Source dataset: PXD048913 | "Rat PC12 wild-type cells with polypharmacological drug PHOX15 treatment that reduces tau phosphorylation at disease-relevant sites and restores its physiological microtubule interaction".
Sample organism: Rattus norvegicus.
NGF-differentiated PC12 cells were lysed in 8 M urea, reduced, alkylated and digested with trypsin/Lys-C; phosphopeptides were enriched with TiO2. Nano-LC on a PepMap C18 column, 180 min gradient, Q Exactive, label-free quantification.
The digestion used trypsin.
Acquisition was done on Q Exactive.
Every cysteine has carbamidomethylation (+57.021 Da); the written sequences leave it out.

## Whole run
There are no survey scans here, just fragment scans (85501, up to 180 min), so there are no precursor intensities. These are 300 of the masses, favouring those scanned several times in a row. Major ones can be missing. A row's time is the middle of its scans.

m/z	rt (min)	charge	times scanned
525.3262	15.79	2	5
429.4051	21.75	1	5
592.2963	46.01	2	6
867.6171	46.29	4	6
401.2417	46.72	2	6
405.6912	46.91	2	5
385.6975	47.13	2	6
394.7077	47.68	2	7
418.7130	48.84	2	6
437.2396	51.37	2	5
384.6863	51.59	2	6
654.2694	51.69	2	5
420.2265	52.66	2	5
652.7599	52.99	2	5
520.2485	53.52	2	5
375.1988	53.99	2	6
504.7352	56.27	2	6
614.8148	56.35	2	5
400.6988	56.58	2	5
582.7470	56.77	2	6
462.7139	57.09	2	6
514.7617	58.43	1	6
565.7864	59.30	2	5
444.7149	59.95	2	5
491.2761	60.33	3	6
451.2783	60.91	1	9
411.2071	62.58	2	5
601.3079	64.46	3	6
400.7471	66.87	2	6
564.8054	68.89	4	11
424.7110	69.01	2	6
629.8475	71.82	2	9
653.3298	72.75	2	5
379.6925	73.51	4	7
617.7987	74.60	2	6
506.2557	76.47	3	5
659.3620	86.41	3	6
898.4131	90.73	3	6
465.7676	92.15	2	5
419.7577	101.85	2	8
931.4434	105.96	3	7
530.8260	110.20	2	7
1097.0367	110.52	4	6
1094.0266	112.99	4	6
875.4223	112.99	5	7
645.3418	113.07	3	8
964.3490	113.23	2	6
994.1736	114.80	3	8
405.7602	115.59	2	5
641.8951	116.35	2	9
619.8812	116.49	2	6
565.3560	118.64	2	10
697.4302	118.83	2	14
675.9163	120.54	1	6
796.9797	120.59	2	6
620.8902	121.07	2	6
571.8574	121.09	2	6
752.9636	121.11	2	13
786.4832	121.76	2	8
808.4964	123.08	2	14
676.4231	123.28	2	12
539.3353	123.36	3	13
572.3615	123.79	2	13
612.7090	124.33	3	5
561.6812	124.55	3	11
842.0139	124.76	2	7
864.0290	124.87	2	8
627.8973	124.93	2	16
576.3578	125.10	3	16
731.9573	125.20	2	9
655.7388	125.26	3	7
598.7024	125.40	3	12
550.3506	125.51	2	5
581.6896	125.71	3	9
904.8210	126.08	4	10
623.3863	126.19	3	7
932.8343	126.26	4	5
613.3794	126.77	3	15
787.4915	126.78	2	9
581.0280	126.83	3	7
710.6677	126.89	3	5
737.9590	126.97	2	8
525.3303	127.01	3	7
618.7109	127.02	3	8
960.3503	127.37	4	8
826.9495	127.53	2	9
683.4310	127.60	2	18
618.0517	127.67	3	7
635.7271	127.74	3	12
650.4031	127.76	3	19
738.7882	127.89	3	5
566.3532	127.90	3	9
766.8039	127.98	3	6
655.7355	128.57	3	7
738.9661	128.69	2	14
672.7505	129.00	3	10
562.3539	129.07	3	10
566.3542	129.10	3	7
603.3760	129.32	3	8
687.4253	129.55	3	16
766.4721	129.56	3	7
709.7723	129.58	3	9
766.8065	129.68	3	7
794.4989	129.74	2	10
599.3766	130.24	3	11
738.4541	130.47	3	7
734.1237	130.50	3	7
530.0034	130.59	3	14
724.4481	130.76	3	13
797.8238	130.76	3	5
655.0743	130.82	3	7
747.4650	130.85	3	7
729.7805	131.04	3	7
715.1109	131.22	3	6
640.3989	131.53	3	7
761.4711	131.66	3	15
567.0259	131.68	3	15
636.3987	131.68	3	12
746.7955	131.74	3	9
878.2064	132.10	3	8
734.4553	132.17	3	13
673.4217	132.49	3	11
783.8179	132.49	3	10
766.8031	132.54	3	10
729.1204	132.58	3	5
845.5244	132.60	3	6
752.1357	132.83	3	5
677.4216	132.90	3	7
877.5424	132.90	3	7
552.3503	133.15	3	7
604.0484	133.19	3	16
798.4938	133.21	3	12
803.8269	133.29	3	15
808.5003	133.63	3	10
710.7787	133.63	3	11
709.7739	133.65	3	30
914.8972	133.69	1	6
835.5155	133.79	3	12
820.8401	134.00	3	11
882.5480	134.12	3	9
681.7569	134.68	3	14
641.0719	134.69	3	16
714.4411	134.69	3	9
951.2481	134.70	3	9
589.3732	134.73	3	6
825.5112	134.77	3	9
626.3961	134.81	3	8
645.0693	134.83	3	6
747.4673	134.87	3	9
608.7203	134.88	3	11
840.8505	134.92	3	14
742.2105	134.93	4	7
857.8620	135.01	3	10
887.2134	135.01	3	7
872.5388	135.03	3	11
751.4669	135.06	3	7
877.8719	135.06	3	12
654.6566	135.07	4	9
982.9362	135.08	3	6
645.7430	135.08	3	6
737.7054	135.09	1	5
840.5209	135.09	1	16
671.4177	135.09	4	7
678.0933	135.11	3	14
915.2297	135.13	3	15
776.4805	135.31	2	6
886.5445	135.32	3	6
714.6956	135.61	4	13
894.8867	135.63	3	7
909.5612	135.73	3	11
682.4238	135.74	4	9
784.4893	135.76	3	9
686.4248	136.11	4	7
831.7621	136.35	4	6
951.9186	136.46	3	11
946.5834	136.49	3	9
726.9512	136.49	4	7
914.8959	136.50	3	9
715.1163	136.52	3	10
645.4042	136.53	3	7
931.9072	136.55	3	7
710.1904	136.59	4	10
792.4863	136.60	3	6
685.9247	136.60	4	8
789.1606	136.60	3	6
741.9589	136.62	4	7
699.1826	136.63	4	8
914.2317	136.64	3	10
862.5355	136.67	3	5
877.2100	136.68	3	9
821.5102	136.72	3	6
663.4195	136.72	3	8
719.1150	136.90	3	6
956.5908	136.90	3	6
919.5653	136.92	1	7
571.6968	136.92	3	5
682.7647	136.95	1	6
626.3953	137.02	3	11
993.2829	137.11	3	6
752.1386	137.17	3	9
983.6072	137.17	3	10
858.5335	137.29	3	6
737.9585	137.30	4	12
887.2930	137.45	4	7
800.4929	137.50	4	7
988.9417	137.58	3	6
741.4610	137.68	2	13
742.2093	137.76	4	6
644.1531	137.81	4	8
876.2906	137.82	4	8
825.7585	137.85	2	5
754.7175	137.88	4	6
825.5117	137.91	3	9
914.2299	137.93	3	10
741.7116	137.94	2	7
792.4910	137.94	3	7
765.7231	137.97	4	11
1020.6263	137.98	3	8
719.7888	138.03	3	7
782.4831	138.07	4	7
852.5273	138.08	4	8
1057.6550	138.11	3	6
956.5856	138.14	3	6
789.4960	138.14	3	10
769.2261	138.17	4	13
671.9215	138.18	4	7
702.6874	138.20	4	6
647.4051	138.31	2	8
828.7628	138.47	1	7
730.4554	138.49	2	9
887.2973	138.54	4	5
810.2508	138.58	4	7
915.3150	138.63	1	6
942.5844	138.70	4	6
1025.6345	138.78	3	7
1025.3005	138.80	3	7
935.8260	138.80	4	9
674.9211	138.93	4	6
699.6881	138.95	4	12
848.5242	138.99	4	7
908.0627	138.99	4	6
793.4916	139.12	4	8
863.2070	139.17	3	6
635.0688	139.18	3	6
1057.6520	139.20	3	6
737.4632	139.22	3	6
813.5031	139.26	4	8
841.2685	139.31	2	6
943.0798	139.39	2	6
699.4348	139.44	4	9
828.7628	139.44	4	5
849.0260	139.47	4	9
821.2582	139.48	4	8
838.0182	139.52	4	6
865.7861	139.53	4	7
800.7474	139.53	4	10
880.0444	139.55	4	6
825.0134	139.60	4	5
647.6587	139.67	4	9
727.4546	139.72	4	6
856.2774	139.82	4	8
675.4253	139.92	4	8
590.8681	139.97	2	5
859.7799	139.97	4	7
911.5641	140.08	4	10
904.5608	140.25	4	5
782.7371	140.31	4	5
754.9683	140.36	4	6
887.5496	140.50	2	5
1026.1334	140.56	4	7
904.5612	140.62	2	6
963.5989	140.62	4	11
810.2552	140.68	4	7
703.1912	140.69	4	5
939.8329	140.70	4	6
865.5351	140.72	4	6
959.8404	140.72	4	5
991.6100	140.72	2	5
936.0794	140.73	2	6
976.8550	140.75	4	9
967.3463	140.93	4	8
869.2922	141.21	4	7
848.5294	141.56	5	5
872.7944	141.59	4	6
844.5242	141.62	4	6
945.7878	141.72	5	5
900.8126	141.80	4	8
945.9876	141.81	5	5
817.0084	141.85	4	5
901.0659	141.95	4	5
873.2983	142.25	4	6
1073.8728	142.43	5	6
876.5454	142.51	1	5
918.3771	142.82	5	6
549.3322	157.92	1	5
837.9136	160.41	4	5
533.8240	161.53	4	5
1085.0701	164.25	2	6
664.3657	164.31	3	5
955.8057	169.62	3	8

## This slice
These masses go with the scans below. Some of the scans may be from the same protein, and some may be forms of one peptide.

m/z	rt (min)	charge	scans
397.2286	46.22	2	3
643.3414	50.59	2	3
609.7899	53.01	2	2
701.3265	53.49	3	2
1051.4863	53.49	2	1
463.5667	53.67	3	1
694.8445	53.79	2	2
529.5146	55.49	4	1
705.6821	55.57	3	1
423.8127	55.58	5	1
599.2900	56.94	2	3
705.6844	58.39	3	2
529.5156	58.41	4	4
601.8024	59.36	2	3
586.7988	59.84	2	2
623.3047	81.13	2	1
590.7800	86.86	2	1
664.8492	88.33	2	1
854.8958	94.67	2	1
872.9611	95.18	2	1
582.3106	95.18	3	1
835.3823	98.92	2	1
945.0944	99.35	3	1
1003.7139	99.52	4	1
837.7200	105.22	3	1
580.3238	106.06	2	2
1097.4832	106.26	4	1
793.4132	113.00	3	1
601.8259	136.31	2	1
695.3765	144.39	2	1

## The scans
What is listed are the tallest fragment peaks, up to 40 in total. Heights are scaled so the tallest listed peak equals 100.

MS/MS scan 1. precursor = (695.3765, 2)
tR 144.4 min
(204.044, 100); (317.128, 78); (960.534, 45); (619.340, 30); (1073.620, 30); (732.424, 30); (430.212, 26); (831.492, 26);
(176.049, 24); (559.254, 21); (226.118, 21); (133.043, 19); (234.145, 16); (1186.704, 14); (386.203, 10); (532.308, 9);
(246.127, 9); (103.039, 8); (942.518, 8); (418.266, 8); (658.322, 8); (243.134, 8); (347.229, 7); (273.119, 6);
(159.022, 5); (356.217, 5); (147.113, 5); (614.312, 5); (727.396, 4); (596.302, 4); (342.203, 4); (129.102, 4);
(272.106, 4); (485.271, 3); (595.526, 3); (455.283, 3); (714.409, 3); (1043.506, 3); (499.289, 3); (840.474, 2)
What each peak is: y1 +K at 147.113, y2 +S at 234.145, y3 +L at 347.229, y4 +A at 418.266, y5 +N at 532.308, y6 +S at 619.340, y7 +L at 732.424, y8 +V at 831.492, y9 +E at 960.534, y10 +I at 1073.620, y11 +I at 1186.704, b1 +(+43.01)-C at 204.044, b2 +I at 317.128, b3 +I at 430.212, b4 +E at 559.254, b5 +V at 658.322, y1-H2O at 129.102, y7-H2O at 714.409, y9-H2O at 942.518, a1 at 176.049, IE internal at 243.134, SNA internal at 273.119, IEV internal at 342.203, IIE internal at 356.217, LSNA internal at 386.203, IIEV internal at 455.283, immonium C(cam) at 133.043
Matches:
1. (+43.01)-CIIEVLSNALSK | highly likely, 90%
Protein: Secretogranin-1 (Chgb, O35314)

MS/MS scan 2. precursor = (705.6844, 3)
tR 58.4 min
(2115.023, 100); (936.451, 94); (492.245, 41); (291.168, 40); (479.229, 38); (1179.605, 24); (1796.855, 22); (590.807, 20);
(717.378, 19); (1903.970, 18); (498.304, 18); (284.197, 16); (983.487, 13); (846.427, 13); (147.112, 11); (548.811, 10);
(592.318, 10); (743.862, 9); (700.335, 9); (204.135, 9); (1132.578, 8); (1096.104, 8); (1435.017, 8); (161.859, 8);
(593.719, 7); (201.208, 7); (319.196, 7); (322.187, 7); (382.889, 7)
What each peak is: y1 +K at 147.112, y3 +TA at 319.196, y7 at 717.378, y8 +E at 846.427, y9 +H at 983.487, y9 2+ at 492.245, y11 +PV at 1179.605, b4 at 498.304, b8 at 936.451, b10 +PV at 1132.578, b16 at 1796.855
Matches:
1. RLLDEGHDPVHESPVDTAK | highly likely, 90%
Protein: Secretogranin-1 (Chgb, O35314)

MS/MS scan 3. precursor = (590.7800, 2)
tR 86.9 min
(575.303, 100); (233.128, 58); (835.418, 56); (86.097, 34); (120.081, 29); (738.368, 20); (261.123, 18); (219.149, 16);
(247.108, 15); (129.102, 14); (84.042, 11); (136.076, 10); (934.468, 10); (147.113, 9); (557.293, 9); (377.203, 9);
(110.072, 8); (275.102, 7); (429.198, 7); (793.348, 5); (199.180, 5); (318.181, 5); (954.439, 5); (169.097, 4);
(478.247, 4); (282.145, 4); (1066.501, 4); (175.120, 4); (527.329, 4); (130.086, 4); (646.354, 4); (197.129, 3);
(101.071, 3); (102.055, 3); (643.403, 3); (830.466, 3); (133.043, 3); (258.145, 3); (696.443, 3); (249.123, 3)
What each peak is: y1 +K at 147.113, y3 +TE at 377.203, y4 +T at 478.247, y5 +P at 575.303, y6 +Y at 738.368, y7 +P at 835.418, b2 +(-17.03)-QY at 275.102, y1-H2O at 129.102, y1-NH3 at 130.086, y2-H2O at 258.145, y5-H2O at 557.293, a2 at 247.108, AP internal at 169.097, PY-CO internal at 233.128, PY internal at 261.123, PTTE internal at 429.198, immonium Q at 101.071, immonium E at 102.055, immonium Y at 136.076
Matches:
1. (-17.03)-QYAPYPTTEK | almost certain, 99%
Protein: Secretogranin-1 (Chgb, O35314)

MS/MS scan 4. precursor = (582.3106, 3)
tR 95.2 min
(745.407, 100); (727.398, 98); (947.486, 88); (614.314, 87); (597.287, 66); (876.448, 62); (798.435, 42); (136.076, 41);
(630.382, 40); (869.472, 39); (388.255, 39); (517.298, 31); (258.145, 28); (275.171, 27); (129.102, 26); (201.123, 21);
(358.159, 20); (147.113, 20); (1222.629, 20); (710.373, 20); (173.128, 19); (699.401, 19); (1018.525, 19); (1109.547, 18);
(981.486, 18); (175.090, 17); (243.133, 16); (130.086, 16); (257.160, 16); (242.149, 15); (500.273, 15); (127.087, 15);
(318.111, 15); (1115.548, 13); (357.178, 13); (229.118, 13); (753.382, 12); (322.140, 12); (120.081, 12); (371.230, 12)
What each peak is: y1 +K at 147.113, y2 +Q at 275.171, y3 +L at 388.255, y4 +E at 517.298, y5 +L at 630.382, y6 +D at 745.407, y7 +M at 876.448, y8 +A at 947.486, y9 +A at 1018.525, b2 +KE at 258.145, b3 +L at 371.230, b4 +E at 500.273, b5 +N at 614.314, b6 +L at 727.398, b7 +A at 798.435, b8 +A at 869.472, b10 +MD at 1115.548, y1-H2O at 129.102, y1-NH3 at 130.086, y2-H2O at 257.160, b5-NH3 at 597.287, b6-NH3 at 710.373, a6 at 699.401, DL-CO internal at 201.123, DL internal at 229.118, LQ internal at 242.149, EL internal at 243.133, AMD internal at 318.111, LEN internal at 357.178, DLE internal at 358.159
Matches:
1. KELENLAAMDLELQK | almost certain, 99%
Protein: Secretogranin-1 (Chgb, O35314)

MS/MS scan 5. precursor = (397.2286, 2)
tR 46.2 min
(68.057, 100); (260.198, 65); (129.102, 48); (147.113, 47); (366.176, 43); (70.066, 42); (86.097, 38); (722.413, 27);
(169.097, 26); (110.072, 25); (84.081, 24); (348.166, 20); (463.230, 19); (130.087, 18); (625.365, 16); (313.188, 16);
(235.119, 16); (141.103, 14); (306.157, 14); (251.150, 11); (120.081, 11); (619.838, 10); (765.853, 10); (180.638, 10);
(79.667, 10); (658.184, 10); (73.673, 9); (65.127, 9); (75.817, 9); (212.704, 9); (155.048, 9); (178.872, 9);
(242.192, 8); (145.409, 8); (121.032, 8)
What each peak is: y1 +K at 147.113, y2 +L at 260.198, y5 +HLD at 625.365, y5 2+ at 313.188, y6 +P at 722.413, b2 +AP at 169.097, b3 +H at 306.157, y1-H2O at 129.102, y1-NH3 at 130.087, a2 at 141.103, PH internal at 235.119, HL internal at 251.150, HLD internal at 366.176, PHLD internal at 463.230, immonium P at 70.066, immonium K-NH3 at 84.081, immonium L/I at 86.097, immonium H at 110.072
Matches:
1. APHLDLK | highly likely, 90%
Protein: Secretogranin-1 (Chgb, O35314)

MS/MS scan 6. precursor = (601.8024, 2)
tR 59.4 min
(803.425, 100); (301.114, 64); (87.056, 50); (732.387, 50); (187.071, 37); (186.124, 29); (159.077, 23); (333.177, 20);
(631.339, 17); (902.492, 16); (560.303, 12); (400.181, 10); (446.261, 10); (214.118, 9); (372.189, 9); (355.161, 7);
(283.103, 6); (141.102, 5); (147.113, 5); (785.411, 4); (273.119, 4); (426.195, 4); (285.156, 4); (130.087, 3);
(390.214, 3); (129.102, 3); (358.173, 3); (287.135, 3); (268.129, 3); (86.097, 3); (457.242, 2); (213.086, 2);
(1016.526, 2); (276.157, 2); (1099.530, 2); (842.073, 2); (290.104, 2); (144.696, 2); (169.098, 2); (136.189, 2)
What each peak is: y1 +K at 147.113, y2 +E at 276.157, y3 +G at 333.177, y4 +L at 446.261, y5 +N at 560.303, y6 +A at 631.339, y7 +T at 732.387, y8 +A at 803.425, y9 +V at 902.492, y10 +N at 1016.526, b2 +DA at 187.071, b3 +N at 301.114, b4 +V at 400.181, y1-H2O at 129.102, y1-NH3 at 130.087, y8-H2O at 785.411, b3-H2O at 283.103, a2 at 159.077, a3 at 273.119, a4 at 372.189, NV-CO internal at 186.124, NV internal at 214.118, ANV internal at 285.156, TAN internal at 287.135, ATAN internal at 358.173, immonium L/I at 86.097, immonium N at 87.056
Matches:
1. DANVATANLGEK | almost certain, 99%
Protein: Secretogranin-1 (Chgb, O35314)

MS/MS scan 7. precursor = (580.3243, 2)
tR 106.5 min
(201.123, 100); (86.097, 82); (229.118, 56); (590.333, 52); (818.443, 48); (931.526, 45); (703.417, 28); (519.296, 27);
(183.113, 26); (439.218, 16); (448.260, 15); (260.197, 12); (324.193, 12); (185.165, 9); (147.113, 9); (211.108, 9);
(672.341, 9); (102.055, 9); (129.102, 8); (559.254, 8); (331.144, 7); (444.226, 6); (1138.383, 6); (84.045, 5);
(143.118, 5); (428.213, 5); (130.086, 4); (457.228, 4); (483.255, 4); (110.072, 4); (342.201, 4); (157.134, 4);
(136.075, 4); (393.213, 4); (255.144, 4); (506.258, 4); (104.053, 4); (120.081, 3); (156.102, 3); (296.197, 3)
What each peak is: y1 +K at 147.113, y2 +I at 260.197, y4 +GM at 448.260, y5 +A at 519.296, y6 +A at 590.333, y7 +I at 703.417, y8 +D at 818.443, y9 +L at 931.526, b2 +EV at 229.118, b3 +L at 342.201, b4 +D at 457.228, y1-H2O at 129.102, y1-NH3 at 130.086, b2-H2O at 211.108, b3-H2O at 324.193, b4-H2O at 439.218, a1 at 102.055, a2 at 201.123, AAGM internal at 331.144, immonium E-H2O at 84.045, immonium L/I at 86.097, immonium M at 104.053
Matches:
1. EVLDIAAGMIK | almost certain, 99%
Protein: Methionine aminopeptidase (Metap1, D3ZE72)

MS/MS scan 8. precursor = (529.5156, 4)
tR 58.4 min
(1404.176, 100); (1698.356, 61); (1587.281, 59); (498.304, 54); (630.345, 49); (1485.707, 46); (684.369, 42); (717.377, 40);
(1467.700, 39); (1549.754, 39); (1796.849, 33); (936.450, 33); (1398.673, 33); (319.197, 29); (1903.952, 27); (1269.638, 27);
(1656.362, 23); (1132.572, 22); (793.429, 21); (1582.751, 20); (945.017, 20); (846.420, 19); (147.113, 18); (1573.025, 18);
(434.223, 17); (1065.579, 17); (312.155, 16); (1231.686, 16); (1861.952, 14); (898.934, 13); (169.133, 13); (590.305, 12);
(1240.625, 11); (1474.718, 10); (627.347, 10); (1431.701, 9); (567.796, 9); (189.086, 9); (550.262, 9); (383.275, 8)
The same neutral mass as scan 2, at another charge and at about the same time. The peaks in common include scan 2's b4, b8, b10, b16, y1, y3, y7 and y8.
What each peak is: y1 +K at 147.113, y3 +TA at 319.197, y4 +D at 434.223, y6 +PV at 630.345, y7 +S at 717.377, y8 +E at 846.420, y11 2+ +PVH at 590.305, y13 +HD at 1431.701, b3 +RLL at 383.275, b4 +D at 498.304, b5 +E at 627.347, b6 +G at 684.369, b8 +HD at 936.450, b10 +PV at 1132.572, b11 +H at 1269.638, b12 +E at 1398.673, b13 +S at 1485.707, b14 +P at 1582.751, b16 +VD at 1796.849, b16 2+ at 898.934, b13-H2O at 1467.700, DPV internal at 312.155, PVHES internal at 550.262
Matches:
1. RLLDEGHDPVHESPVDTAK | almost certain, 99%
Protein: Secretogranin-1 (Chgb, O35314)

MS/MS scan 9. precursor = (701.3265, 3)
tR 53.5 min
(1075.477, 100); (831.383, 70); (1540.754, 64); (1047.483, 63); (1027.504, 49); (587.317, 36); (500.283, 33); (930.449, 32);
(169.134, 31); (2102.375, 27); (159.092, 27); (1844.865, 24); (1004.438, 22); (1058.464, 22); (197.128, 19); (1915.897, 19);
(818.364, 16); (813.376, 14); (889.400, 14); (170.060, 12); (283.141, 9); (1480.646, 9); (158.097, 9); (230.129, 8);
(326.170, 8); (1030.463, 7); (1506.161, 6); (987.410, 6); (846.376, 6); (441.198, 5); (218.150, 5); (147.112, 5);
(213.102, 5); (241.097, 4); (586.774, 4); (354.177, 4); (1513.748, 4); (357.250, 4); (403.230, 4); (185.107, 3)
What each peak is: y1 +K at 147.112, y2 +A at 218.150, y4 +GQ at 403.230, y5 +P at 500.283, y6 +S at 587.317, y8 +ED at 831.383, y9 +V at 930.449, y10 +P at 1027.504, y18 at 1844.865, y19 +A at 1915.897, b7 at 846.376, b9 +TG at 1004.438, b10 +A at 1075.477, b11 2+ +P at 586.774, y8-H2O at 813.376, b9-NH3 at 987.410, b10-NH3 at 1058.464, a2 at 230.129, a10 at 1047.483, PV-CO internal at 169.134, PV internal at 197.128, PGQ internal at 283.141, PVE internal at 326.170, PGQA internal at 354.177, PVED internal at 441.198, immonium W at 159.092
Matches:
1. WASSREETGAPVEDSPGQAK | highly likely, 90%
Protein: Secretogranin-1 (Chgb, O35314)

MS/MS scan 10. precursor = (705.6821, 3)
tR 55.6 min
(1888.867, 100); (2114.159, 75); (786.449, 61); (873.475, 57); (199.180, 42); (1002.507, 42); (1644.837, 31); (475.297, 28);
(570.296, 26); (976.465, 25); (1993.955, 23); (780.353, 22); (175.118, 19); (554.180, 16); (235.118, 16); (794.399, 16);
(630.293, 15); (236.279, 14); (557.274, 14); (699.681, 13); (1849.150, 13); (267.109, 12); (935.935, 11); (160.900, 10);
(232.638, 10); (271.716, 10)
What each peak is: y1 +R at 175.118, y4 +TAK at 475.297, y7 +PVD at 786.449, y8 +S at 873.475, y9 +E at 1002.507, y10 2+ +H at 570.296, y14 2+ at 794.399, y15 +G at 1644.837, y17 +DE at 1888.867, y17 3+ at 630.293, b7 at 780.353, b9 +PV at 976.465, b10 2+ +H at 557.274, y17-H2O 2+ at 935.935, a2 at 199.180, parent-H2O 3+ at 699.681, HE internal at 267.109
Matches:
1. LLDEGHDPVHESPVDTAKR | highly likely, 90%
Protein: Secretogranin-1 (Chgb, O35314)

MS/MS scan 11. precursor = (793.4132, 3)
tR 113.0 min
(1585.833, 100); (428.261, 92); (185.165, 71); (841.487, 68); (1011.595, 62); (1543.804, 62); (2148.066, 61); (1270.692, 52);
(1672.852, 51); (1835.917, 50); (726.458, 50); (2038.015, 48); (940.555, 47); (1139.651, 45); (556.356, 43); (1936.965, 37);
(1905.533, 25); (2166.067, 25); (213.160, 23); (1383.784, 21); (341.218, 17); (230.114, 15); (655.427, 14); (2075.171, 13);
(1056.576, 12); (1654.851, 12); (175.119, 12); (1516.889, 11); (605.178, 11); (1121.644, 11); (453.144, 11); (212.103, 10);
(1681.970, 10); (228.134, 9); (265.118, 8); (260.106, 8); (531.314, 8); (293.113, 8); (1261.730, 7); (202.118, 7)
What each peak is: y1 +R at 175.119, y4 +PGV at 428.261, y5 +K at 556.356, y6 +V at 655.427, y7 +A at 726.458, y8 +D at 841.487, y9 +V at 940.555, y10 +A at 1011.595, y11 +Q at 1139.651, y12 +M at 1270.692, y13 +L at 1383.784, y14 +C at 1543.804, y15 +E at 1672.852, y16 +Y at 1835.917, y17 +T at 1936.965, y18 +T at 2038.015, y19 +Q at 2166.067, b2 +LV at 213.160, b3 +Q at 341.218, y11-H2O at 1121.644, y15-H2O at 1654.851, y19-H2O at 2148.066, a2 at 185.165, QT-CO internal at 202.118, QT-H2O internal at 212.103, VQ internal at 228.134, QT internal at 230.114, MQ internal at 260.106, TY internal at 265.118, YE internal at 293.113, YEC internal at 453.144
Matches:
1. LVQTTYECLMQAVDAVKPGVR | almost certain, 99%
Protein: Methionine aminopeptidase (Metap1, D3ZE72)

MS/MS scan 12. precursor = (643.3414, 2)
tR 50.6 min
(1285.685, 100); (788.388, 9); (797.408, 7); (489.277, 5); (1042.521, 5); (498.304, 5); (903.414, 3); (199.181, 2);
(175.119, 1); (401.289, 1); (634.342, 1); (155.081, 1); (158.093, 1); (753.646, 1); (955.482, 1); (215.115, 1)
What each peak is: y1 +R at 175.119, y5 at 489.277, y8 +PSD at 788.388, y9 +D at 903.414, b4 at 498.304, b7 +PSD at 797.408, b9 +AS at 955.482, y1-NH3 at 158.093, y2-NH3 at 215.115, a2 at 199.181, parent-H2O 2+ at 634.342, parent at 1285.685
Matches:
1. LLRDPSDASVGR | highly likely, 90%
Protein: Secretogranin-1 (Chgb, O35314)

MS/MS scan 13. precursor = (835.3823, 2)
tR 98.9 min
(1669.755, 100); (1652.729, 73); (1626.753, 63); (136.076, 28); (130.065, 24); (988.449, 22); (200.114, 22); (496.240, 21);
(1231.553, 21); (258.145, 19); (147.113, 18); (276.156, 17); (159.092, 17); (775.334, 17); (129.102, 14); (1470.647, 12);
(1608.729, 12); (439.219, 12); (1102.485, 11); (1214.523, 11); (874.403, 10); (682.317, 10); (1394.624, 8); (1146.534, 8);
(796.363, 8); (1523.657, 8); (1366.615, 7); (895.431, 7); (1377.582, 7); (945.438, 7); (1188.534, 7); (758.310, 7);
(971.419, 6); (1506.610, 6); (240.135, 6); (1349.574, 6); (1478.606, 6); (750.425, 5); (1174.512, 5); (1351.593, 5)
What each peak is: y1 +K at 147.113, y2 +E at 276.156, y3 +Y at 439.219, y4 +G at 496.240, y5 +W at 682.317, y6 +N at 796.363, y7 +V at 895.431, y12 at 1470.647, b1 +(+43.01)-R at 200.114, b6 at 775.334, b7 +V at 874.403, b8 +N at 988.449, b10 +WG at 1231.553, b11 +Y at 1394.624, b12 +E at 1523.657, y1-H2O at 129.102, y2-H2O at 258.145, b6-NH3 at 758.310, b8-NH3 at 971.419, b10-NH3 at 1214.523, b11-NH3 at 1377.582, a11 at 1366.615, parent at 1669.755, immonium Y at 136.076, immonium W at 159.092
Matches:
1. (+43.01)-RPFSEDVNWGYEK | highly likely, 85%
Protein: Secretogranin-1 (Chgb, O35314)

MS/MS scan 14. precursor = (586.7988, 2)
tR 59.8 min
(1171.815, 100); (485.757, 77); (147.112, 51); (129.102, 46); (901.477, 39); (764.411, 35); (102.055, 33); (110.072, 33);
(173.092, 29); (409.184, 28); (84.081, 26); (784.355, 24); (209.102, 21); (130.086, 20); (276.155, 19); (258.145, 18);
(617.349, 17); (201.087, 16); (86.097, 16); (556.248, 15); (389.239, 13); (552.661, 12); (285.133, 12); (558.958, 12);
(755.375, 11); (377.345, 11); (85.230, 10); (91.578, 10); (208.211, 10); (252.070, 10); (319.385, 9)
What each peak is: y1 +K at 147.112, y2 +E at 276.155, y3 +L at 389.239, y5 +VE at 617.349, y6 +F at 764.411, y7 +H at 901.477, b2 +AE at 201.087, b4 +AH at 409.184, b5 +F at 556.248, b7 +VE at 784.355, y1-H2O at 129.102, y1-NH3 at 130.086, y2-H2O at 258.145, a2 at 173.092, AH internal at 209.102, HF internal at 285.133, immonium K-NH3 at 84.081, immonium L/I at 86.097, immonium E at 102.055, immonium H at 110.072
Matches:
1. AEAHFVELEK | almost certain, 99%
Protein: Secretogranin-1 (Chgb, O35314)

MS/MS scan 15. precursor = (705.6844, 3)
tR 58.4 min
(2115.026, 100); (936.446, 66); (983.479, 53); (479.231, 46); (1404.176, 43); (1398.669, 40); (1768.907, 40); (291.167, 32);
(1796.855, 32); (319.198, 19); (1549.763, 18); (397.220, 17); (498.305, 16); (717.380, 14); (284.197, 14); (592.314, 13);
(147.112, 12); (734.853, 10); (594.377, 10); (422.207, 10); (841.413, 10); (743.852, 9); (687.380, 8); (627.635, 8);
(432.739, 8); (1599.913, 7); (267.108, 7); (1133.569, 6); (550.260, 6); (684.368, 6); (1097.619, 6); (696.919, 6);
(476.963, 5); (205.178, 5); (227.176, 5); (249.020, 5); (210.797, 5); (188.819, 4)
The same precursor as scan 2 and at about the same time. Shared peaks include scan 2's b4, b8, b16, y1, y3, y7 and y9.
What each peak is: y1 +K at 147.112, y3 +TA at 319.198, y7 at 717.380, y9 +HE at 983.479, b4 at 498.305, b6 +EG at 684.368, b8 +HD at 936.446, b12 at 1398.669, b15 2+ +SPV at 841.413, b16 +D at 1796.855, b13-NH3 2+ at 734.853, PVHES internal at 550.260
Matches:
1. RLLDEGHDPVHESPVDTAK | highly likely, 90%
Protein: Secretogranin-1 (Chgb, O35314)

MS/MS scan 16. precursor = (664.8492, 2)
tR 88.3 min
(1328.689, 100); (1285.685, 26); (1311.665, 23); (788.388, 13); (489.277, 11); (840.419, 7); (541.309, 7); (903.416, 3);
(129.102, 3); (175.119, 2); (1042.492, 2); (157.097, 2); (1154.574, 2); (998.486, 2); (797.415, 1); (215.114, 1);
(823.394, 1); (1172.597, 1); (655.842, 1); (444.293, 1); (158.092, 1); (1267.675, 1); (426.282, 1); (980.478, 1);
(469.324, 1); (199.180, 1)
Compared with scan 12, this peptide measures about 43.02 Da heavier. Recurring here: that scan's y1, y5, y8 and y9. Shifted by that mass: scan 12's b4 to 541.309, b7 to 840.419, b9 to 998.486.
What each peak is: y1 +R at 175.119, y5 at 489.277, y8 +PSD at 788.388, y9 +D at 903.416, y11 +LR at 1172.597, b1 +(+43.01)-L at 157.097, b3 +LR at 426.282, b4 +D at 541.309, b7 +PSD at 840.419, b9 +AS at 998.486, b11 +VG at 1154.574, y1-NH3 at 158.092, y2-NH3 at 215.114, y10-NH3 at 1042.492, b7-NH3 at 823.394, b9-H2O at 980.478, a1 at 129.102, parent-H2O 2+ at 655.842, parent at 1328.689
Matches:
1. (+43.01)-LLRDPSDASVGR | highly likely, 85%
Protein: Secretogranin-1 (Chgb, O35314)

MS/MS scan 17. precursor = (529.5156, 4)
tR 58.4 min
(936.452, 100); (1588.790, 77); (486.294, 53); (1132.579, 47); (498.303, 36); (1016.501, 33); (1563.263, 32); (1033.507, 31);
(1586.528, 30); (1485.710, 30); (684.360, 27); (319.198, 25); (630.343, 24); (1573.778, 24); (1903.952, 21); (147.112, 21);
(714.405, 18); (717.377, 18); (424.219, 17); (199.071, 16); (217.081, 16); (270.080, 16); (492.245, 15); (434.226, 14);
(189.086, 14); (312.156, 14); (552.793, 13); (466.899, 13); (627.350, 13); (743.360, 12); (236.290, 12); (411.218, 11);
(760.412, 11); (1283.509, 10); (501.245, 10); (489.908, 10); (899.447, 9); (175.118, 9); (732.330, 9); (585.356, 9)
The same precursor as scan 8 and at about the same time. The peaks in common include that scan's b8, b10, b13, y1, y3, y4, y6 and y7.
What each peak is: y1 +K at 147.112, y3 +TA at 319.198, y4 +D at 434.226, y6 +PV at 630.343, y7 +S at 717.377, y9 2+ +HE at 492.245, b4 at 498.303, b5 +E at 627.350, b6 +G at 684.360, b7 2+ +H at 411.218, b8 +D at 936.452, b9 +P at 1033.507, b10 +V at 1132.579, b12 3+ +HE at 466.899, b13 +S at 1485.710, b13 2+ at 743.360, ES-CO internal at 189.086, ES-H2O internal at 199.071, ES internal at 217.081, DPV internal at 312.156
Matches:
1. RLLDEGHDPVHESPVDTAK | almost certain, 99%
Protein: Secretogranin-1 (Chgb, O35314)

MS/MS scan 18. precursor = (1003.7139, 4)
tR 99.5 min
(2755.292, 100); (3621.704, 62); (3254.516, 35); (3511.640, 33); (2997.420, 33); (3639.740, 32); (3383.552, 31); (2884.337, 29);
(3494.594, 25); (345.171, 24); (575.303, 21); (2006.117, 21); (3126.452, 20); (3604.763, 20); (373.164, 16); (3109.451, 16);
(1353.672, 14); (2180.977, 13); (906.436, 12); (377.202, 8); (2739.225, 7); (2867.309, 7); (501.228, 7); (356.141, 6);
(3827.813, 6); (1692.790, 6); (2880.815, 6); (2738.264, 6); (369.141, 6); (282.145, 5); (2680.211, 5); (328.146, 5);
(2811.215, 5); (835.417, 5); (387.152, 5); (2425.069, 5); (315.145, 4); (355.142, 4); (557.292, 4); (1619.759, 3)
Compared with scan 3, the neutral mass is about 2831.28 Da heavier. Shared peaks include scan 3's y3, y5 and y7.
What each peak is: y3 +TEK at 377.202, y5 +PT at 575.303, y7 +PY at 835.417, y11 at 1353.672, y23 at 2755.292, y24 +E at 2884.337, y25 +L at 2997.420, y27 +EQ at 3254.516, y28 +E at 3383.552, y29 +Q at 3511.640, y30 +Q at 3639.740, b2 +WW at 373.164, b3 +Q at 501.228, y5-H2O at 557.292, y23-NH3 at 2738.264, y24-NH3 at 2867.309, y29-NH3 at 3494.594, y30-H2O at 3621.704, a2 at 345.171, WQ internal at 315.145, QEE-H2O internal at 369.141, QEE internal at 387.152
Matches:
1. WWQQEEQLEPEESREEVSFPDRQYAPYPTTEK | highly likely, 90%
Protein: Secretogranin-1 (Chgb, O35314)

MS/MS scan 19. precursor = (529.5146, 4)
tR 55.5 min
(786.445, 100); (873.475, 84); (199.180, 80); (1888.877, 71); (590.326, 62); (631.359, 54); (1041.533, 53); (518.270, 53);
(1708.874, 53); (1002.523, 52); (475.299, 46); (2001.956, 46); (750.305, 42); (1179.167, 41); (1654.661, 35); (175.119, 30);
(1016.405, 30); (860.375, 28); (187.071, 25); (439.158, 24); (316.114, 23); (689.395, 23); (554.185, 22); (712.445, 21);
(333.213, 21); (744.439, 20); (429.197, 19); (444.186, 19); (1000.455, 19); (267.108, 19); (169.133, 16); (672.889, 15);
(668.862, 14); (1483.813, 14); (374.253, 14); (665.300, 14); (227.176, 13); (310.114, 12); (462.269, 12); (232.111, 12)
Same neutral mass as scan 10, at another charge and at about the same time. The peaks in common include that scan's y1, y4, y7, y8, y9 and y17.
What each peak is: y1 +R at 175.119, y3 +AK at 374.253, y4 +T at 475.299, y5 +D at 590.326, y6 +V at 689.395, y7 +P at 786.445, y8 +S at 873.475, y9 +E at 1002.523, y17 at 1888.877, y18 +L at 2001.956, b2 +LL at 227.176, b12 2+ at 665.300, a2 at 199.180, EG internal at 187.071, HE internal at 267.108, GHD internal at 310.114, DEGH internal at 439.158
Matches:
1. LLDEGHDPVHESPVDTAKR | almost certain, 99%
Protein: Secretogranin-1 (Chgb, O35314)

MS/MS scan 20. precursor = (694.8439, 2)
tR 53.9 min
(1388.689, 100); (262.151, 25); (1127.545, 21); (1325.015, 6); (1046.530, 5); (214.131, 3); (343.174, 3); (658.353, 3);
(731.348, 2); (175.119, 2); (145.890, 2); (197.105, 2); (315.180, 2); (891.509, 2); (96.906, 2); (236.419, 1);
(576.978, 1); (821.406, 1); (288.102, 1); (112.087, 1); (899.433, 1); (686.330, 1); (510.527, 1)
What each peak is: y1 +R at 175.119, y2 +S at 262.151, y6 at 658.353, y7 +Y at 821.406, y10 +PGA at 1046.530, b2 +GR at 214.131, b3 +E at 343.174, b7 at 731.348, b9 +PA at 899.433, b11 +LD at 1127.545, b2-NH3 at 197.105, a3 at 315.180, parent-NH3 2+ at 686.330, parent at 1388.689, immonium R-NH3 at 112.087
Matches:
1. GREPGAYPALDSR | highly likely, 90%
Protein: Secretogranin-1 (Chgb, O35314)

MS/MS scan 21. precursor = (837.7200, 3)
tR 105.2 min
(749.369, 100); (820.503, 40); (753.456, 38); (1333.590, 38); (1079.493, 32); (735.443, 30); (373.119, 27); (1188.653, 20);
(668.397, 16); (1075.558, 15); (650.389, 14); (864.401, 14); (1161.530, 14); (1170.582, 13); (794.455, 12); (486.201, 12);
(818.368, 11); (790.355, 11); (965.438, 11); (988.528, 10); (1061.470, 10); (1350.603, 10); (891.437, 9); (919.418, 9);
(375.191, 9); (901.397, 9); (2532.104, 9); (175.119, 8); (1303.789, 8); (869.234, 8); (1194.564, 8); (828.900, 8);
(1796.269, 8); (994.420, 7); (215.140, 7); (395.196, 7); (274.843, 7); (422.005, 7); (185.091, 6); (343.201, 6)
What each peak is: y1 +R at 175.119, y3 +GY at 395.196, y6 +PWA at 749.369, y6 2+ at 375.191, y7 +D at 864.401, y8 +T at 965.438, y9 +N at 1079.493, y12 +GDV at 1350.603, b6 at 818.368, b7 +T at 919.418, b9 +LE at 1161.530, b11 +GD at 1333.590, y9-H2O at 1061.470, b7-H2O at 901.397, TL internal at 215.140
Matches:
1. REVCSWTLEGDVNTDPWAGYR | almost certain, 99%
Protein: Methionine aminopeptidase (Metap1, D3ZE72)

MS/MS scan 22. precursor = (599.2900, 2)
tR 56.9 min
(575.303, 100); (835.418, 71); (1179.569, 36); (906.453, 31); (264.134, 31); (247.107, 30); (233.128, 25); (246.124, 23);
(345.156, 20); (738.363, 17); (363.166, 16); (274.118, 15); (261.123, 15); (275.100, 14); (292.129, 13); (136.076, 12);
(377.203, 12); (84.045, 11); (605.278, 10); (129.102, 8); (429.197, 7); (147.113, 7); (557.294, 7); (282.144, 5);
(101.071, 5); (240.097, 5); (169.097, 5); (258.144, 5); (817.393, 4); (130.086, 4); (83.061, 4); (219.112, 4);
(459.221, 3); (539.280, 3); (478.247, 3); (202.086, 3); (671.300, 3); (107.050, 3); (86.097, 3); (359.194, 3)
Relative to scan 3, the neutral mass is about 17.02 Da heavier. The peaks in common include that scan's y1, y3, y4, y5, y6 and y7. Shifted by that mass: that scan's b2 to 292.129.
What each peak is: y1 +K at 147.113, y3 +TE at 377.203, y4 +T at 478.247, y5 +P at 575.303, y6 +Y at 738.363, y7 +P at 835.418, y8 +A at 906.453, b2 +QY at 292.129, b3 +A at 363.166, y1-H2O at 129.102, y1-NH3 at 130.086, y2-H2O at 258.144, y3-H2O at 359.194, y5-H2O at 557.294, b2-H2O at 274.118, b2-NH3 at 275.100, b3-H2O at 345.156, a1 at 101.071, a2 at 264.134, AP internal at 169.097, PY-CO internal at 233.128, PY internal at 261.123, PTTE internal at 429.197, PYPT internal at 459.221, immonium E-H2O at 84.045, immonium Y at 136.076
Matches:
1. QYAPYPTTEK | almost certain, 99%
Protein: Secretogranin-1 (Chgb, O35314)

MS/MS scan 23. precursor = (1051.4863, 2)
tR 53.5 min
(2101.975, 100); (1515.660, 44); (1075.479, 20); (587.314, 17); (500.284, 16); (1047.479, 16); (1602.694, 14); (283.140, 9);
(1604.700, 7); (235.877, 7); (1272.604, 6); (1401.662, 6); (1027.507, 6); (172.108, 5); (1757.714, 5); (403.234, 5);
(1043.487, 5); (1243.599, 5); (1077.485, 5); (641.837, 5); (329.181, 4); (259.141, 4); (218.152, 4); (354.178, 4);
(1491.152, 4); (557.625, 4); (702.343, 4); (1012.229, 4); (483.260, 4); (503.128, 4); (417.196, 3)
The same neutral mass as scan 9, in a different charge state and at about the same time. The peaks in common include scan 9's b10, y2, y4, y5, y6 and y10.
What each peak is: y2 +AK at 218.152, y4 +GQ at 403.234, y5 +P at 500.284, y6 +S at 587.314, y7 +D at 702.343, y10 +PVE at 1027.507, b10 at 1075.479, b14 at 1515.660, b15 +S at 1602.694, y3-NH3 at 329.181, y5-NH3 at 483.260, parent at 2101.975, PGQ internal at 283.140, PGQA internal at 354.178
Matches:
1. WASSREETGAPVEDSPGQAK | highly likely, 90%
Protein: Secretogranin-1 (Chgb, O35314)

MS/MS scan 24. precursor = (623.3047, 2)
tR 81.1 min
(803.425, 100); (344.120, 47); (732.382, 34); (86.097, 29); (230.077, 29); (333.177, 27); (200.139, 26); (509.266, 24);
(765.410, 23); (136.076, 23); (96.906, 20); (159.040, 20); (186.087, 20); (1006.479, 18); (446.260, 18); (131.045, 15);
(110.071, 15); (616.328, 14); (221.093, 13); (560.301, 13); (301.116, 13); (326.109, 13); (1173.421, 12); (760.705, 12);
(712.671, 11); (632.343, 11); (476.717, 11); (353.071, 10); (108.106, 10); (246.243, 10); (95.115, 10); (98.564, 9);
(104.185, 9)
Against scan 6, the neutral mass is about 43.00 Da heavier. The peaks in common include that scan's y3, y4, y5, y7 and y8. Shifted by that mass: scan 6's b2 to 230.077, b3 to 344.120.
What each peak is: y3 +GEK at 333.177, y4 +L at 446.260, y5 +N at 560.301, y7 +TA at 732.382, y8 +A at 803.425, b1 +(+43.01)-D at 159.040, b2 +A at 230.077, b3 +N at 344.120, b3-H2O at 326.109, a1 at 131.045, AN internal at 186.087, immonium L/I at 86.097
Matches:
1. (+43.01)-DANVATANLGEK | highly likely, 90%
Protein: Secretogranin-1 (Chgb, O35314)

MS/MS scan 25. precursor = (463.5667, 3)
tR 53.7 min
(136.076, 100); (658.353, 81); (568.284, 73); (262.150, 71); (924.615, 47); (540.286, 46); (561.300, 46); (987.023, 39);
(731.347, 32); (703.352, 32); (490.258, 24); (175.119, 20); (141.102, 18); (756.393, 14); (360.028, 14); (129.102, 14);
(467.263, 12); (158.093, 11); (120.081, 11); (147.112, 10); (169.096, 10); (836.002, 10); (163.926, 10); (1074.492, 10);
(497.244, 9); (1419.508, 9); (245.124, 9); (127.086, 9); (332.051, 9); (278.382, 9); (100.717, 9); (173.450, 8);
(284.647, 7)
Same neutral mass as scan 20, at another charge and at about the same time. Shared peaks include scan 20's b7, y1, y2 and y6.
What each peak is: y1 +R at 175.119, y2 +S at 262.150, y4 +LD at 490.258, y5 +A at 561.300, y6 +P at 658.353, b5 at 497.244, b6 +A at 568.284, b6 2+ at 284.647, b7 +Y at 731.347, y1-NH3 at 158.093, y2-NH3 at 245.124, a6 at 540.286, a7 at 703.352, PA-CO internal at 141.102, PA internal at 169.096, immonium Y at 136.076
Matches:
1. GREPGAYPALDSR | almost certain, 99%
Protein: Secretogranin-1 (Chgb, O35314)

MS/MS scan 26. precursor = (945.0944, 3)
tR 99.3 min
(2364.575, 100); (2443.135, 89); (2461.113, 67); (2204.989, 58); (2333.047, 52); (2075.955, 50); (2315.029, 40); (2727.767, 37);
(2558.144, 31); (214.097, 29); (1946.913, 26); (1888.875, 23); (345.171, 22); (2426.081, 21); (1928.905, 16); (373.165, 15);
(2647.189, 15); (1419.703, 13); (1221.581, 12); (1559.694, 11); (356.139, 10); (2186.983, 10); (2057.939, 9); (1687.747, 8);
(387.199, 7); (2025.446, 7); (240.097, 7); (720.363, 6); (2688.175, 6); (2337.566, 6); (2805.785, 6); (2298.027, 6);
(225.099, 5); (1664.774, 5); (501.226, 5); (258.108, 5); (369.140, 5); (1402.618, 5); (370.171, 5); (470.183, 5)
Against scan 18, the neutral mass is about 1178.57 Da lighter. Recurring here: scan 18's b2 and b3. Moved by the same mass: scan 18's y27 to 2075.955 (y17 here), y28 to 2204.989 (y18 here), y29 to 2333.047 (y19 here).
What each peak is: y3 +PDR at 387.199, y6 +VSF at 720.363, y10 at 1221.581, y16 at 1946.913, y17 +E at 2075.955, y18 +E at 2204.989, y19 +Q at 2333.047, y20 +Q at 2461.113, y21 +W at 2647.189, b2 +WW at 373.165, b3 +Q at 501.226, y3-NH3 at 370.171, y13-NH3 at 1559.694, y14-H2O at 1687.747, y16-H2O at 1928.905, y17-H2O at 2057.939, y18-H2O at 2186.983, y19-H2O at 2315.029, a2 at 345.171, QE-H2O internal at 240.097, QE internal at 258.108
Matches:
1. WWQQEEQLEPEESREEVSFPDR | highly likely, 90%
Protein: Secretogranin-1 (Chgb, O35314)

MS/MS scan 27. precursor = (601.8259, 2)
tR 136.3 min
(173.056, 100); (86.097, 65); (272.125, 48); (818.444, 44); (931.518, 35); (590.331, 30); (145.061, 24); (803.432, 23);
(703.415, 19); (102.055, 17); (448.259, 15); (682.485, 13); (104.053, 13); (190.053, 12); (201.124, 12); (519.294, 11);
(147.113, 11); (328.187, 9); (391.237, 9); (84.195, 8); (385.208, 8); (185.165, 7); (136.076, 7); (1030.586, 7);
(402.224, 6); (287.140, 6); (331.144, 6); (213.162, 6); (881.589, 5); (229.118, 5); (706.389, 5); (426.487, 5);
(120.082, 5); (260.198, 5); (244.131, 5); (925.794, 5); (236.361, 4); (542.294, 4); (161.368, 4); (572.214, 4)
Compared with scan 7, the neutral mass is about 43.00 Da heavier. Recurring here: that scan's y1, y2, y4, y5, y6, y7, y8 and y9. Shifted by that mass: that scan's b2 to 272.125, b3 to 385.208.
What each peak is: y1 +K at 147.113, y2 +I at 260.198, y3 +M at 391.237, y4 +G at 448.259, y5 +A at 519.294, y6 +A at 590.331, y7 +I at 703.415, y8 +D at 818.444, y9 +L at 931.518, y10 +V at 1030.586, b1 +(+43.01)-E at 173.056, b2 +V at 272.125, b3 +L at 385.208, a1 at 145.061, a2 at 244.131, LD-CO internal at 201.124, LD internal at 229.118, VLD internal at 328.187, AAGM internal at 331.144, immonium L/I at 86.097, immonium E at 102.055, immonium M at 104.053
Matches:
1. (+43.01)-EVLDIAAGMIK | highly likely, 90%
Protein: Methionine aminopeptidase (Metap1, D3ZE72)

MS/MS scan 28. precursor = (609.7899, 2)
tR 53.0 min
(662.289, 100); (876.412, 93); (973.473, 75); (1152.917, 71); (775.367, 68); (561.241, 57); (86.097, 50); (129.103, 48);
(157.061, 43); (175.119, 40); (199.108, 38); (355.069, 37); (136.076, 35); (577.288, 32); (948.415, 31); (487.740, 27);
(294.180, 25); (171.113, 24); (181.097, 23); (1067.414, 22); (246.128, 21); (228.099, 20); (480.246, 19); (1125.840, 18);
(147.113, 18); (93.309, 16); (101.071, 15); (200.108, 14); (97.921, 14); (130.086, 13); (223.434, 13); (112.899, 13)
What each peak is: y1 +R at 175.119, y4 +PEC at 561.241, y5 +T at 662.289, y6 +I at 775.367, y7 +T at 876.412, y8 +P at 973.473, b2-H2O at 157.061, b3-H2O at 228.099, PT-CO internal at 171.113, PT-H2O internal at 181.097, PT internal at 199.108, immonium L/I at 86.097
Matches:
1. SSAPTITPECR | almost certain, 99%
Protein: Secretogranin-1 (Chgb, O35314)

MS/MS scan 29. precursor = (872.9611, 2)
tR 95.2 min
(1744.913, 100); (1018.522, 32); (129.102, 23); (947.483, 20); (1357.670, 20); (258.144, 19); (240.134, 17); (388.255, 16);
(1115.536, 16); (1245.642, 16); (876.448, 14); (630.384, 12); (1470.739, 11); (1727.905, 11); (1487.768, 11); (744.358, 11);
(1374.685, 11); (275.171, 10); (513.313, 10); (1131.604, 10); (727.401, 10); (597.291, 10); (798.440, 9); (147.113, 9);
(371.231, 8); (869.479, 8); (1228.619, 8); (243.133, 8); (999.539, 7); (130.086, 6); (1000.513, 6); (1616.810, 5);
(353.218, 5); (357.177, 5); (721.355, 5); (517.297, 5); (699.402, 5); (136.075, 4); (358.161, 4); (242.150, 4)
The same neutral mass as scan 4, in a different charge state and at about the same time. The peaks in common include scan 4's y1, y2, y3, y4, y5, y7, y8 and y9.
What each peak is: y1 +K at 147.113, y2 +Q at 275.171, y3 +L at 388.255, y4 +E at 517.297, y5 +L at 630.384, y7 +MD at 876.448, y8 +A at 947.483, y9 +A at 1018.522, y10 +L at 1131.604, y11 +N at 1245.642, y12 +E at 1374.685, y13 +L at 1487.768, y14 +E at 1616.810, b2 +KE at 258.144, b3 +L at 371.231, b6 +ENL at 727.401, b7 +A at 798.440, b8 +A at 869.479, b9 +M at 1000.513, b10 +D at 1115.536, b11 +L at 1228.619, b12 +E at 1357.670, b13 +L at 1470.739, y1-H2O at 129.102, y1-NH3 at 130.086, b2-H2O at 240.134, b3-H2O at 353.218, b5-NH3 at 597.291, a6 at 699.402, parent at 1744.913, LQ internal at 242.150, EL internal at 243.133, LEN internal at 357.177, DLE internal at 358.161
Matches:
1. KELENLAAMDLELQK | almost certain, 99%
Protein: Secretogranin-1 (Chgb, O35314)

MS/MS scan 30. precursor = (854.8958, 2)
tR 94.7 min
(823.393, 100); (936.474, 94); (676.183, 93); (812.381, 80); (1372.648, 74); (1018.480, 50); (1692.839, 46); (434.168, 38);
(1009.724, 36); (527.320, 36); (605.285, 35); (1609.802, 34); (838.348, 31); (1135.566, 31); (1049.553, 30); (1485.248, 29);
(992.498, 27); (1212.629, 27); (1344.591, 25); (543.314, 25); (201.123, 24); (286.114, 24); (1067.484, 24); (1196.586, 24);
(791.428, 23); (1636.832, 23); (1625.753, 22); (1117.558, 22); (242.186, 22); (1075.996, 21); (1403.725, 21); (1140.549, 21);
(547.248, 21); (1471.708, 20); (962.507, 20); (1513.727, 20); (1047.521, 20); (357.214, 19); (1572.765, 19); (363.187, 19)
What each peak is: y5 at 543.314, y7 +TF at 791.428, y10 +SQE at 1135.566, b2 +SL at 201.123, y10-H2O at 1117.558
Matches:
1. SLEDESQETFGPLEK | highly likely, 90%
Protein: Nestin (Nes, P21263)
Probably mixed in: AVLKDPNDHTVCYLLFANQSEK (3+, m/z 854.76): y3 at 363.187, b5 at 527.320, y5 at 605.285, y7 at 823.393, y8 at 936.474, y10 at 1212.629, y11 at 1372.648, y13 at 1572.765

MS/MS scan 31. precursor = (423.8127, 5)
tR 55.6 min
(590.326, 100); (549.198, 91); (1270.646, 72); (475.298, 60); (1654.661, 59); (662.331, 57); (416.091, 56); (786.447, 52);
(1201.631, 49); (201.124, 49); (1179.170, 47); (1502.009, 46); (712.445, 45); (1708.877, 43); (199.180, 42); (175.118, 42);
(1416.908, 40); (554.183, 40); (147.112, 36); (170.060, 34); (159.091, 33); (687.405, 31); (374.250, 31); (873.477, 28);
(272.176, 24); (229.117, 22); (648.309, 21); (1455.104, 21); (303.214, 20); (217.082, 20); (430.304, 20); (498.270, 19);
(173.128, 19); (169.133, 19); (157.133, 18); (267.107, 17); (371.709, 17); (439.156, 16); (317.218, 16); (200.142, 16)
Same neutral mass as scan 19, at another charge and at about the same time. The peaks in common include that scan's y1, y3, y4, y5, y7 and y8.
What each peak is: y1 +R at 175.118, y2 +K at 303.214, y3 +A at 374.250, y4 +T at 475.298, y5 +D at 590.326, y7 +PV at 786.447, y8 +S at 873.477, a2 at 199.180, DEGH internal at 439.156
Matches:
1. LLDEGHDPVHESPVDTAKR | highly likely, 90%
Protein: Secretogranin-1 (Chgb, O35314)

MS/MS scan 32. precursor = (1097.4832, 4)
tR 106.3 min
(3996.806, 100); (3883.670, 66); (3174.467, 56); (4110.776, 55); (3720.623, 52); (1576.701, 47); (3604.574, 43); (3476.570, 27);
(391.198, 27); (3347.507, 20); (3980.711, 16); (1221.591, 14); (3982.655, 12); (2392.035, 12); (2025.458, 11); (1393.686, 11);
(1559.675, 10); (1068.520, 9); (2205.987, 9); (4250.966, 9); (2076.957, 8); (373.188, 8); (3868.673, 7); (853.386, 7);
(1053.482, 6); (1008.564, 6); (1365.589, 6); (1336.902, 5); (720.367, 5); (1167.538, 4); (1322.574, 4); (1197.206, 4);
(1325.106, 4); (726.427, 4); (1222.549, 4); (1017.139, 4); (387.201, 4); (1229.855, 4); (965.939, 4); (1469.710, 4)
Against scan 26, this peptide measures about 1553.64 Da heavier. The peaks in common include scan 26's y3, y6 and y10.
What each peak is: y3 +PDR at 387.201, y6 +VSF at 720.367, y10 at 1221.591, y13 +PEE at 1576.701, y14 2+ +E at 853.386, y25 at 3174.467, y29 at 3604.574, b3 +NYL at 391.198, y13-NH3 at 1559.675, y20-NH3 2+ at 1222.549, b3-H2O at 373.188, b32-H2O at 3982.655
Matches:
1. NYLNYDEEGDQGRWWQQEEQLEPEESREEVSFPDR | about even, 60%
Protein: Secretogranin-1 (Chgb, O35314), if the peptide is right

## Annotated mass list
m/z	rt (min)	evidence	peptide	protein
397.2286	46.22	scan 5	APHLDLK	Chgb
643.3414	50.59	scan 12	LLRDPSDASVGR	Chgb
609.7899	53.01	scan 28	SSAPTITPECR	Chgb
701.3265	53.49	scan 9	WASSREETGAPVEDSPGQAK	Chgb
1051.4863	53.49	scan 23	WASSREETGAPVEDSPGQAK	Chgb
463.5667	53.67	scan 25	GREPGAYPALDSR	Chgb
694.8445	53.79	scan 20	GREPGAYPALDSR	Chgb
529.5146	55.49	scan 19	LLDEGHDPVHESPVDTAKR	Chgb
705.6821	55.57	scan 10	LLDEGHDPVHESPVDTAKR	Chgb
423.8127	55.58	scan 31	LLDEGHDPVHESPVDTAKR	Chgb
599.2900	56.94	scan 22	QYAPYPTTEK	Chgb
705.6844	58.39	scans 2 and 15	RLLDEGHDPVHESPVDTAK	Chgb
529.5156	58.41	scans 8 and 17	RLLDEGHDPVHESPVDTAK	Chgb
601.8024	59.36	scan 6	DANVATANLGEK	Chgb
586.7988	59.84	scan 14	AEAHFVELEK	Chgb
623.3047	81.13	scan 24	(+43.01)-DANVATANLGEK	Chgb
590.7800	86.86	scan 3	(-17.03)-QYAPYPTTEK	Chgb
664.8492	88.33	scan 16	(+43.01)-LLRDPSDASVGR	Chgb
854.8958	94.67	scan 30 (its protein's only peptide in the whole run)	SLEDESQETFGPLEK	Nes (rests on one peptide)
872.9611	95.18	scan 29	KELENLAAMDLELQK	Chgb
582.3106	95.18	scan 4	KELENLAAMDLELQK	Chgb
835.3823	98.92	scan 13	(+43.01)-RPFSEDVNWGYEK	Chgb
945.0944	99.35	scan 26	WWQQEEQLEPEESREEVSFPDR	Chgb
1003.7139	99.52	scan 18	WWQQEEQLEPEESREEVSFPDRQYAPYPTTEK	Chgb
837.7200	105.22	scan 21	REVCSWTLEGDVNTDPWAGYR	Metap1
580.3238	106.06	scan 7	EVLDIAAGMIK	Metap1
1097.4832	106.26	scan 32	NYLNYDEEGDQGRWWQQEEQLEPEESREEVSFPDR (uncertain)	Chgb, if the peptide is right
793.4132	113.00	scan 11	LVQTTYECLMQAVDAVKPGVR	Metap1
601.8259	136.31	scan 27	(+43.01)-EVLDIAAGMIK	Metap1
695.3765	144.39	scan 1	(+43.01)-CIIEVLSNALSK	Chgb

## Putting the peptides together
- Scans 1, 2, 3, 4, 5, 6, 8, 9, 10, 12, 13, 14, 15, 16, 17, 18, 19, 20, 22, 23, 24, 25, 26, 28, 29 and 31: 15 peptides of Secretogranin-1 (Chgb, O35314). These scans cover residues 36-58, 85-116, 216-225, 311-322, 418-430, 434-453, 478-509, 571-583, 589-595 and 652-666 of its 675 residues. Scan 32 may belong here too.
- Scans 7, 11, 21 and 27: 3 peptides of Methionine aminopeptidase (Metap1, D3ZE72). These scans cover residues 94-114, 180-190 and 280-300 of its 418 residues.